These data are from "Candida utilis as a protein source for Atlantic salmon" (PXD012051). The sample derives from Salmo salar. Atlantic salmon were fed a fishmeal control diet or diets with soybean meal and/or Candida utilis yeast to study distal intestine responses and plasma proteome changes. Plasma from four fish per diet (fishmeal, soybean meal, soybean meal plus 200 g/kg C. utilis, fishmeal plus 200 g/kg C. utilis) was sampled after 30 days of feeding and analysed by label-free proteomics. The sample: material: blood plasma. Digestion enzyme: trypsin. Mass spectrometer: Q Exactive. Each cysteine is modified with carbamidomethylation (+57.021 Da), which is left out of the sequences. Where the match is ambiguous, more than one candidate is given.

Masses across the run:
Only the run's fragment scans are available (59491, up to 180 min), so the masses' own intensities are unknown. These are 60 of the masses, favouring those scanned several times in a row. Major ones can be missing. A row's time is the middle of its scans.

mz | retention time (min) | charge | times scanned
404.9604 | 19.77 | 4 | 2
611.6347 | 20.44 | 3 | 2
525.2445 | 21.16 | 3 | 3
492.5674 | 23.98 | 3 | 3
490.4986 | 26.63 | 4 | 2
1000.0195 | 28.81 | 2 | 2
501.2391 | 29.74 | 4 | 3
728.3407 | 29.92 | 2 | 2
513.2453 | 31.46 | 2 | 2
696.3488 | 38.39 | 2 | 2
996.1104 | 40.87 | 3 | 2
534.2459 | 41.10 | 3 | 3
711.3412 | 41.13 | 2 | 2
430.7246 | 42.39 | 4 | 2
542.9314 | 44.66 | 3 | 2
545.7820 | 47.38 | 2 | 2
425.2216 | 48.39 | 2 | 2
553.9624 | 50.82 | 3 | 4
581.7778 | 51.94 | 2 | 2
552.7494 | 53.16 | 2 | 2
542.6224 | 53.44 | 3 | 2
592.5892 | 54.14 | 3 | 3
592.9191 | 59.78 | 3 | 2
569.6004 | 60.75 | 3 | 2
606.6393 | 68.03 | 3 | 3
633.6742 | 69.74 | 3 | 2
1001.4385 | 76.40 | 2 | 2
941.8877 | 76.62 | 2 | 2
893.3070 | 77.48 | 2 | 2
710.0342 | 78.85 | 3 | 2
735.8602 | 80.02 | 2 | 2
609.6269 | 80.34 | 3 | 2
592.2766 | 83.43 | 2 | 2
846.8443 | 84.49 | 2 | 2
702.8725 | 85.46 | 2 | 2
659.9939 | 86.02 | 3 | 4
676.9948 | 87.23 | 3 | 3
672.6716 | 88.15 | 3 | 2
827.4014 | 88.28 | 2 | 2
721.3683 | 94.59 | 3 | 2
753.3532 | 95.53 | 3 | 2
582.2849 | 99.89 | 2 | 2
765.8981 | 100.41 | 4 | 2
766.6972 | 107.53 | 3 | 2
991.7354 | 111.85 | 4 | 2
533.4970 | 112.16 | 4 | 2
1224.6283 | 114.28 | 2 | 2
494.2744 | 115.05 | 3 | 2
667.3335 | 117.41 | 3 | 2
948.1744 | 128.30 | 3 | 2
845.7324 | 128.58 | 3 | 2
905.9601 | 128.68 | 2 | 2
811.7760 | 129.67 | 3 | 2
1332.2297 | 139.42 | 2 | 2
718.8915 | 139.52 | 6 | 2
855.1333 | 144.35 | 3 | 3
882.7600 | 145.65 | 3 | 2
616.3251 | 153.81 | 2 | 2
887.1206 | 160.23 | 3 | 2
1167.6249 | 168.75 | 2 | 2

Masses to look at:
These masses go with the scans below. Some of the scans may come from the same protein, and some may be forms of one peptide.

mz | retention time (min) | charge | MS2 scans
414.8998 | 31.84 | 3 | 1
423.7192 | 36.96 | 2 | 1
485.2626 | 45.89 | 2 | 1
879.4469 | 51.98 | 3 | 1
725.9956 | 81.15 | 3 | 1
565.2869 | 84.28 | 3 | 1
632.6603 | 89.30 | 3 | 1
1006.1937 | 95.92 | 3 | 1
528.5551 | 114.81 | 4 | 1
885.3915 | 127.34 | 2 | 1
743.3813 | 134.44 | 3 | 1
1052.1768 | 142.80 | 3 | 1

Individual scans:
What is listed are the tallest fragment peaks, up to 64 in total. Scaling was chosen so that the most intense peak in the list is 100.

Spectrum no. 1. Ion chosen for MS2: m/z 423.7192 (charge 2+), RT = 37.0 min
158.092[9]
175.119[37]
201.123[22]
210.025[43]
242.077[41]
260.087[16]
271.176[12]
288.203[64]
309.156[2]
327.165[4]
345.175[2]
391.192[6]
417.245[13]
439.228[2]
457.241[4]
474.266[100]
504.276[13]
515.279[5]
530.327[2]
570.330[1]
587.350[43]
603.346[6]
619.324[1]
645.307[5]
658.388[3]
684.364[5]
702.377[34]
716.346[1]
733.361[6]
Peptide matches:
* GSDLGELR (99%)
Fragment matches:
158.092[9] y1-NH3+
175.119[37] y1+
201.123[22] none
210.025[43] none
242.077[41] b3-H2O+
260.087[16] b3+
271.176[12] y2-NH3+
288.203[64] y2+
309.156[2] none
327.165[4] none
345.175[2] none
391.192[6] none
417.245[13] y3+
439.228[2] none
457.241[4] y4-NH3+
474.266[100] y4+
504.276[13] none
515.279[5] none
530.327[2] none
570.330[1] none
587.350[43] y5+
603.346[6] none
619.324[1] none
645.307[5] none
658.388[3] none
684.364[5] y6-H2O+
702.377[34] y6+
716.346[1] none
733.361[6] none

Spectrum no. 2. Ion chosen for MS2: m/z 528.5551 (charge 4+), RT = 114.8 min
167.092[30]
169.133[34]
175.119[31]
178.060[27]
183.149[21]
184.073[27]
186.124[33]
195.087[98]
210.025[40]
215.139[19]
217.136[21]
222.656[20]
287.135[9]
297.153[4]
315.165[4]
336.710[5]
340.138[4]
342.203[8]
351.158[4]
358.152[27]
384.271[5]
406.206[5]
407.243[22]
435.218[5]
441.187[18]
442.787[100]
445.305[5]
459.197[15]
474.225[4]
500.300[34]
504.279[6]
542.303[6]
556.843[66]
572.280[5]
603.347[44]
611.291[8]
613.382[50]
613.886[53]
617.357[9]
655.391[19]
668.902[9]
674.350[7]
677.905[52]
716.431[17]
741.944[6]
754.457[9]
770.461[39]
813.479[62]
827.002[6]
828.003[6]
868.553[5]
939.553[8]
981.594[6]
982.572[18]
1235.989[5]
Peptide matches:
* GHYTIGKEIIDLVLDRIR (99%)
Fragment matches:
167.092[30] a2+
169.133[34] none
175.119[31] y1+
178.060[27] none
183.149[21] none
184.073[27] none
186.124[33] internal-GK
195.087[98] b2+
210.025[40] none
215.139[19] internal-TI
217.136[21] none
222.656[20] y3++
287.135[9] none
297.153[4] internal-GKE-H2O
315.165[4] internal-GKE
336.710[5] y5++
340.138[4] b3-H2O+
342.203[8] internal-IID
351.158[4] none
358.152[27] b3+
384.271[5] none
406.206[5] none
407.243[22] none
435.218[5] none
441.187[18] b4-H2O+
442.787[100] y7++
445.305[5] none
459.197[15] b4+
474.225[4] none
500.300[34] y8++
504.279[6] none
542.303[6] y4-NH3+
556.843[66] y9++
572.280[5] b5+
603.347[44] none
611.291[8] b6-H2O+
613.382[50] y10++
613.886[53] y10++ isotope
617.357[9] none
655.391[19] y5-NH3+
668.902[9] y11-H2O++
674.350[7] none
677.905[52] y11++
716.431[17] none
741.944[6] y12++
754.457[9] y6-NH3+
770.461[39] y13++
813.479[62] none
827.002[6] y14++
828.003[6] none
868.553[5] none
939.553[8] none
981.594[6] y8-H2O+
982.572[18] y8-NH3+
1235.989[5] none

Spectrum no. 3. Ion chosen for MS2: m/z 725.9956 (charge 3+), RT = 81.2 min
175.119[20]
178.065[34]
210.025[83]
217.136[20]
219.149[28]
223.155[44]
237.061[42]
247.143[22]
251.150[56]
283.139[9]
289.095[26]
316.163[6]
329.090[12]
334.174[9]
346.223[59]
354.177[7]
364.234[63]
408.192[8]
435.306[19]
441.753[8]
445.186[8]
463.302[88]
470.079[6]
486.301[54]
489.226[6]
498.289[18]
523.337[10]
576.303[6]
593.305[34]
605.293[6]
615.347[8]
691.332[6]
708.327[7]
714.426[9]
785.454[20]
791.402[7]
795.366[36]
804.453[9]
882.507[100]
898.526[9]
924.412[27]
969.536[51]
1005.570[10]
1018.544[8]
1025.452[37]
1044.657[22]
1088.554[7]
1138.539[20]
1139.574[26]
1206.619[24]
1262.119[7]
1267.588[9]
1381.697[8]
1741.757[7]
Peptide matches:
* CQGVMGYLELTESDGKTCK (99%)
Fragment matches:
175.119[20] none
178.065[34] none
210.025[83] none
217.136[20] none
219.149[28] none
223.155[44] none
237.061[42] none
247.143[22] none
251.150[56] none
283.139[9] none
289.095[26] b2+
316.163[6] none
329.090[12] b3-NH3+
334.174[9] none
346.223[59] none
354.177[7] none
364.234[63] none
408.192[8] y3+
435.306[19] none
441.753[8] none
445.186[8] b4+
463.302[88] none
470.079[6] none
486.301[54] none
489.226[6] none
498.289[18] none
523.337[10] none
576.303[6] none
593.305[34] y5+
605.293[6] none
615.347[8] none
691.332[6] none
708.327[7] y6+
714.426[9] none
785.454[20] none
791.402[7] none
795.366[36] y7+
804.453[9] none
882.507[100] none
898.526[9] none
924.412[27] y8+
969.536[51] none
1005.570[10] none
1018.544[8] none
1025.452[37] y9+
1044.657[22] none
1088.554[7] none
1138.539[20] y10+
1139.574[26] none
1206.619[24] none
1262.119[7] none
1267.588[9] y11+
1381.697[8] none
1741.757[7] none

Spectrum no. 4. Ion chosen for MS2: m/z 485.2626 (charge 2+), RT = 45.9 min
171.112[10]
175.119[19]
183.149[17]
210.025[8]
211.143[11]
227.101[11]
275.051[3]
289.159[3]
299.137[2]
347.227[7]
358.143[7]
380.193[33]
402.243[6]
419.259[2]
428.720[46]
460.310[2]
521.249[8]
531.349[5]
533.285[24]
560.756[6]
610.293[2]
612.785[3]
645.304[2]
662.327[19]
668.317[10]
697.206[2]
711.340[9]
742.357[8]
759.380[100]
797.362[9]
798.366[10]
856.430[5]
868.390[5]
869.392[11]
Peptide matches:
* IPPEMLNR (99%)
Fragment matches:
171.112[10] none
175.119[19] y1+
183.149[17] a2+
210.025[8] none
211.143[11] b2+
227.101[11] internal-PE
275.051[3] none
289.159[3] y2+
299.137[2] none
347.227[7] none
358.143[7] internal-PEM
380.193[33] y6++
402.243[6] y3+
419.259[2] none
428.720[46] y7++
460.310[2] none
521.249[8] none
531.349[5] none
533.285[24] y4+
560.756[6] none
610.293[2] none
612.785[3] none
645.304[2] y5-NH3+
662.327[19] y5+
668.317[10] none
697.206[2] none
711.340[9] none
742.357[8] y6-NH3+
759.380[100] y6+
797.362[9] none
798.366[10] none
856.430[5] y7+
868.390[5] none
869.392[11] none

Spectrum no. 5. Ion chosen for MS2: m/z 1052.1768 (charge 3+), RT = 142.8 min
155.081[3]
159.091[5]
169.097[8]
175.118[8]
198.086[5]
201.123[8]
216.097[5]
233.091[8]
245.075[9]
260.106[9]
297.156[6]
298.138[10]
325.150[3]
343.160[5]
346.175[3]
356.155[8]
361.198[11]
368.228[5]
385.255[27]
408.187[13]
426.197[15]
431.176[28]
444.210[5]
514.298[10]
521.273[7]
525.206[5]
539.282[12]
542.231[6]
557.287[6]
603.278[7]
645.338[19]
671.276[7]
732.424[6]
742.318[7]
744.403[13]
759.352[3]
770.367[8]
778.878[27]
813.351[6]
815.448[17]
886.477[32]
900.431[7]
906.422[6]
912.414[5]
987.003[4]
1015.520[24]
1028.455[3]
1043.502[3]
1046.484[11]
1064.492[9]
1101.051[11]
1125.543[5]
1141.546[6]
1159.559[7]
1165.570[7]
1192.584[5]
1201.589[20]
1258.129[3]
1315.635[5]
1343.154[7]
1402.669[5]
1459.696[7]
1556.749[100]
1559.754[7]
Peptide matches:
* EVNTLSDFGTLYSAVPGSNWEAAVMEPLR at M+1 (99%)
Fragment matches:
155.081[3] internal-PG
159.091[5] immonium W
169.097[8] none
175.118[8] y1+
198.086[5] internal-NT-H2O
201.123[8] a2+
216.097[5] internal-NT
233.091[8] none
245.075[9] none
260.106[9] none
297.156[6] none
298.138[10] none
325.150[3] b3-H2O+
343.160[5] b3+
346.175[3] none
356.155[8] internal-PGSN
361.198[11] none
368.228[5] y3-NH3+
385.255[27] y3+
408.187[13] none
426.197[15] b4-H2O+
431.176[28] none
444.210[5] b4+
514.298[10] y4+
521.273[7] none
525.206[5] none
539.282[12] b5-H2O+
542.231[6] internal-PGSNW
557.287[6] b5+
603.278[7] none
645.338[19] y5+
671.276[7] internal-PGSNWE
732.424[6] none
742.318[7] b7-NH3+
744.403[13] y6+
759.352[3] b7+
770.367[8] y14-NH3++
778.878[27] y14++
813.351[6] none
815.448[17] y7+
886.477[32] y8+
900.431[7] none
906.422[6] b8+
912.414[5] none
987.003[4] none
1015.520[24] y9+
1028.455[3] none
1043.502[3] none
1046.484[11] b10-H2O+
1064.492[9] b10+
1101.051[11] none
1125.543[5] none
1141.546[6] none
1159.559[7] b11-H2O+
1165.570[7] none
1192.584[5] none
1201.589[20] y10+
1258.129[3] none
1315.635[5] y11+
1343.154[7] none
1402.669[5] y12+
1459.696[7] y13+
1556.749[100] y14+
1559.754[7] none

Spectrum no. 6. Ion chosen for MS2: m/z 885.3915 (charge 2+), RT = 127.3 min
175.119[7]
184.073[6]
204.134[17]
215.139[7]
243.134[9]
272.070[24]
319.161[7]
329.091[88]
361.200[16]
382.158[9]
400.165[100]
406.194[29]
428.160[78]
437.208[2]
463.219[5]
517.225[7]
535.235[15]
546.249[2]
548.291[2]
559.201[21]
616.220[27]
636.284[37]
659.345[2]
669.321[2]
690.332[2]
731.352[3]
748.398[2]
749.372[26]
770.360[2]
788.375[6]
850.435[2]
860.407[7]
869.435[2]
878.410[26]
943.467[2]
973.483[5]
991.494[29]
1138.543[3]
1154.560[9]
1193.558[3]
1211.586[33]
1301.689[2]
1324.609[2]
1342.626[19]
Peptide matches:
* CQ(-17.03)GVMGYLELTESDGK (75%)
Fragment matches:
175.119[7] none
184.073[6] none
204.134[17] y2+
215.139[7] internal-LT
243.134[9] internal-LE
272.070[24] b2+
319.161[7] y3+
329.091[88] b3+
361.200[16] none
382.158[9] none
400.165[100] a4+
406.194[29] y4+
428.160[78] b4+
437.208[2] none
463.219[5] internal-GYLE
517.225[7] y5-H2O+
535.235[15] y5+
546.249[2] none
548.291[2] none
559.201[21] b5+
616.220[27] b6+
636.284[37] y6+
659.345[2] none
669.321[2] none
690.332[2] none
731.352[3] y7-H2O+
748.398[2] none
749.372[26] y7+
770.360[2] none
788.375[6] none
850.435[2] none
860.407[7] y8-H2O+
869.435[2] none
878.410[26] y8+
943.467[2] none
973.483[5] y9-H2O+
991.494[29] y9+
1138.543[3] none
1154.560[9] y10+
1193.558[3] y11-H2O+
1211.586[33] y11+
1301.689[2] none
1324.609[2] y12-H2O+
1342.626[19] y12+

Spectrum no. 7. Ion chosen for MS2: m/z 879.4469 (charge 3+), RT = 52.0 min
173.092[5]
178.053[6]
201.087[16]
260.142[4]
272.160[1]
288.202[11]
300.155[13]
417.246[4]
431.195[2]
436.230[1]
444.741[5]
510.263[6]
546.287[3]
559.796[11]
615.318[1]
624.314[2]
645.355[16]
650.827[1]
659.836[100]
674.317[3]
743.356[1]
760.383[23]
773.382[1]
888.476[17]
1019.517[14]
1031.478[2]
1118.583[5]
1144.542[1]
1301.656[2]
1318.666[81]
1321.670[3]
Peptide matches:
* KRSMPVLTEEELDSMCPTAAAVAK at M+2 (60%)
Fragment matches:
173.092[5] none
178.053[6] none
201.087[16] none
260.142[4] none
272.160[1] none
288.202[11] none
300.155[13] none
417.246[4] none
431.195[2] none
436.230[1] y9-NH3++
444.741[5] y9++
510.263[6] y10++
546.287[3] none
559.796[11] none
615.318[1] none
624.314[2] none
645.355[16] none
650.827[1] none
659.836[100] none
674.317[3] none
743.356[1] none
760.383[23] none
773.382[1] none
888.476[17] y9+
1019.517[14] y10+
1031.478[2] none
1118.583[5] none
1144.542[1] none
1301.656[2] none
1318.666[81] none
1321.670[3] none

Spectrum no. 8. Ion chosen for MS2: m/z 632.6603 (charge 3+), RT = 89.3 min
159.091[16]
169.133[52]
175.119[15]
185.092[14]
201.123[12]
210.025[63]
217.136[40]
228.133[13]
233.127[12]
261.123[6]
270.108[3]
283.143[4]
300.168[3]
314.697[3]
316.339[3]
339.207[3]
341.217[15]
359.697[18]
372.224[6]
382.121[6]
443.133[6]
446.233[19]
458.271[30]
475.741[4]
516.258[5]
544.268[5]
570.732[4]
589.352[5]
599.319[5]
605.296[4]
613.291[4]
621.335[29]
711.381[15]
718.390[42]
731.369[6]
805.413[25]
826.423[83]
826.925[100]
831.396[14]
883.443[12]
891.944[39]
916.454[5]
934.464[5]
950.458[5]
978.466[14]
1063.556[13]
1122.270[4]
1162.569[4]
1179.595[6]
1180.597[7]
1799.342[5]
Peptide matches:
* IMSVERDFLSPYVSPR (99%)
Fragment matches:
159.091[16] none
169.133[52] none
175.119[15] y1+
185.092[14] internal-SP
201.123[12] internal-LS
210.025[63] none
217.136[40] a2+
228.133[13] none
233.127[12] internal-PY-CO
261.123[6] internal-PY
270.108[3] none
283.143[4] none
300.168[3] none
314.697[3] none
316.339[3] none
339.207[3] none
341.217[15] none
359.697[18] y6++
372.224[6] none
382.121[6] none
443.133[6] none
446.233[19] none
458.271[30] y4+
475.741[4] none
516.258[5] none
544.268[5] none
570.732[4] none
589.352[5] none
599.319[5] none
605.296[4] none
613.291[4] none
621.335[29] y5+
711.381[15] none
718.390[42] y6+
731.369[6] none
805.413[25] y7+
826.423[83] y14++
826.925[100] y14++ isotope
831.396[14] b7+
883.443[12] y15-NH3++
891.944[39] y15++
916.454[5] none
934.464[5] none
950.458[5] none
978.466[14] b8+
1063.556[13] none
1122.270[4] none
1162.569[4] none
1179.595[6] none
1180.597[7] y10+
1799.342[5] none

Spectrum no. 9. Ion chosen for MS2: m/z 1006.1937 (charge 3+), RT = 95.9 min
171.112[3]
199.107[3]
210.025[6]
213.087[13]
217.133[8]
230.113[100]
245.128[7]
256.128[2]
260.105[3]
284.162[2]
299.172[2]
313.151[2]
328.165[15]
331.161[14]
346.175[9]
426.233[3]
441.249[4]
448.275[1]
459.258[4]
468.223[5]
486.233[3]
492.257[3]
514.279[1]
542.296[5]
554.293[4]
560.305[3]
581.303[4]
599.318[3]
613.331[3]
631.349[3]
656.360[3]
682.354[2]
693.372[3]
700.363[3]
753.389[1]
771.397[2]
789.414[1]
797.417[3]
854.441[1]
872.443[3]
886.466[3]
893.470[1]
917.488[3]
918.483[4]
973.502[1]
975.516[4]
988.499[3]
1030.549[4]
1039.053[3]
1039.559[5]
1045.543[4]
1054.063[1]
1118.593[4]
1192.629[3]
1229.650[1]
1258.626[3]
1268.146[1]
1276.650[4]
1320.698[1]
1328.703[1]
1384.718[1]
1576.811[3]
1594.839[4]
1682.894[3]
Peptide matches: unassigned

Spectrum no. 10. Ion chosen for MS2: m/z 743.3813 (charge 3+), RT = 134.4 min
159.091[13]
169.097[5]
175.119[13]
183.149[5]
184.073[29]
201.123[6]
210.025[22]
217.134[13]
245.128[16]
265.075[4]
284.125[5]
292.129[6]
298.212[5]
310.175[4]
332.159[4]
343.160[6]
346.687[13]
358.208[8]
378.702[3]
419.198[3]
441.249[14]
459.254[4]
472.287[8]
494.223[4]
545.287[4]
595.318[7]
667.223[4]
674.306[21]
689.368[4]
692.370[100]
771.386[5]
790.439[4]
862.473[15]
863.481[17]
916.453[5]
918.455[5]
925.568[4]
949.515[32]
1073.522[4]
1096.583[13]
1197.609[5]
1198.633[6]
Peptide matches:
* LNDPAYPFITFSGIPSVSFR (90%)
Fragment matches:
159.091[13] none
169.097[5] internal-PA
175.119[13] y1+
183.149[5] none
184.073[29] none
201.123[6] none
210.025[22] none
217.134[13] internal-PF-CO
245.128[16] internal-PF
265.075[4] none
284.125[5] internal-DPA
292.129[6] internal-FSG
298.212[5] none
310.175[4] none
332.159[4] internal-PAY
343.160[6] b3+
346.687[13] y6++
358.208[8] internal-PFI
378.702[3] none
419.198[3] none
441.249[14] none
459.254[4] none
472.287[8] none
494.223[4] b5-NH3+
545.287[4] none
595.318[7] y5+
667.223[4] none
674.306[21] b6+
689.368[4] internal-PAYPFI
692.370[100] y6+
771.386[5] none
790.439[4] none
862.473[15] y8+
863.481[17] none
916.453[5] none
918.455[5] none
925.568[4] none
949.515[32] y9+
1073.522[4] none
1096.583[13] y10+
1197.609[5] y11+
1198.633[6] none

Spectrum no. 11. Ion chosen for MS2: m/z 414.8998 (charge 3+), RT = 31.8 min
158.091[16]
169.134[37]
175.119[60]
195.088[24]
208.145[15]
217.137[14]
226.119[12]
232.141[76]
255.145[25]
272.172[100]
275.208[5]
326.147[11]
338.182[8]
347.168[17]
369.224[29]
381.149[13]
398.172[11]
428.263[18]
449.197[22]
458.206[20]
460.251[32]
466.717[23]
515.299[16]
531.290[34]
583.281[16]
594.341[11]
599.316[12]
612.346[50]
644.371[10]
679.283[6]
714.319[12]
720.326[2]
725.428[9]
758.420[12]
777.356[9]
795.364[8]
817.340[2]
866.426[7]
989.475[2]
Peptide matches:
* LQDKNIALDGR (99%)
Fragment matches:
158.091[16] y1-NH3+
169.134[37] none
175.119[60] y1+
195.088[24] none
208.145[15] none
217.137[14] none
226.119[12] none
232.141[76] y2+
255.145[25] none
272.172[100] none
275.208[5] none
326.147[11] none
338.182[8] none
347.168[17] y3+
369.224[29] none
381.149[13] none
398.172[11] none
428.263[18] none
449.197[22] none
458.206[20] none
460.251[32] y4+
466.717[23] none
515.299[16] none
531.290[34] y5+
583.281[16] none
594.341[11] none
599.316[12] b5+
612.346[50] none
644.371[10] y6+
679.283[6] none
714.319[12] none
720.326[2] none
725.428[9] none
758.420[12] y7+
777.356[9] none
795.364[8] none
817.340[2] none
866.426[7] none
989.475[2] none

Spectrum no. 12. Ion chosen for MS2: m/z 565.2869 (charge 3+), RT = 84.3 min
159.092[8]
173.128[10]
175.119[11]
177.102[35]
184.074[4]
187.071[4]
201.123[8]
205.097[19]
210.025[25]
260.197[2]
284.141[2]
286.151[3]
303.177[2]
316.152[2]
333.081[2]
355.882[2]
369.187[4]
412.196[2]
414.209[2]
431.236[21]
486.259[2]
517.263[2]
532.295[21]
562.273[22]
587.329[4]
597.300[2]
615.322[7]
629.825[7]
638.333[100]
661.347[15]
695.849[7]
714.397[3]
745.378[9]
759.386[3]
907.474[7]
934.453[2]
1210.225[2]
Peptide matches:
* GFVDPDRFVVMGAQR (99%)
Fragment matches:
159.092[8] none
173.128[10] none
175.119[11] y1+
177.102[35] a2+
184.074[4] none
187.071[4] none
201.123[8] none
205.097[19] b2+
210.025[25] none
260.197[2] none
284.141[2] none
286.151[3] b3-H2O+
303.177[2] y2+
316.152[2] none
333.081[2] none
355.882[2] none
369.187[4] internal-PDR
412.196[2] none
414.209[2] y4-NH3+
431.236[21] y4+
486.259[2] none
517.263[2] b9++
532.295[21] y9++
562.273[22] y5+
587.329[4] none
597.300[2] none
615.322[7] internal-PDRFV
629.825[7] y11-NH3++
638.333[100] y11++
661.347[15] y6+
695.849[7] y12++
714.397[3] internal-PDRFVV
745.378[9] y13++
759.386[3] none
907.474[7] y8+
934.453[2] none
1210.225[2] none

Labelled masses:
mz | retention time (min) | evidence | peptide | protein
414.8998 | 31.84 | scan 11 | LQDKNIALDGR | tfr1a
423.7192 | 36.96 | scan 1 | GSDLGELR | tfr1a
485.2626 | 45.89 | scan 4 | IPPEMLNR | tgfbi
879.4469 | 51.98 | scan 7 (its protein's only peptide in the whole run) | KRSMPVLTEEELDSMCPTAAAVAK at M+2 (uncertain) | Nucleoprotein TPR isoform X1 (A0A1S3R1N1), if the peptide is right (rests on one peptide)
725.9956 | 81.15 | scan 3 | CQGVMGYLELTESDGKTCK | Ribonuclease-like 3 (A0A1S3RS25)
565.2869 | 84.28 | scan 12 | GFVDPDRFVVMGAQR | tfr1a
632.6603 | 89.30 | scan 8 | IMSVERDFLSPYVSPR | tfr1a
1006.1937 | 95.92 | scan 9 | unknown | -
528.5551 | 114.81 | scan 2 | GHYTIGKEIIDLVLDRIR | Tubulin alpha chain (A0A1S3LLQ8)
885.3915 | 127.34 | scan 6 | CQ(-17.03)GVMGYLELTESDGK (uncertain) | Ribonuclease-like 3 (A0A1S3RS25), if the peptide is right
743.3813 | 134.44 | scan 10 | LNDPAYPFITFSGIPSVSFR | tfr1a
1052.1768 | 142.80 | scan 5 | EVNTLSDFGTLYSAVPGSNWEAAVMEPLR at M+1 | tfr1a

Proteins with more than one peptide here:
- Scans 1, 5, 8, 10, 11 and 12: 6 peptides of Transferrin receptor protein 1 (tfr1a, A0A1S3QWQ7). These scans cover residues 209-216, 245-255, 393-407, 510-558 and 689-704 of its 771 residues.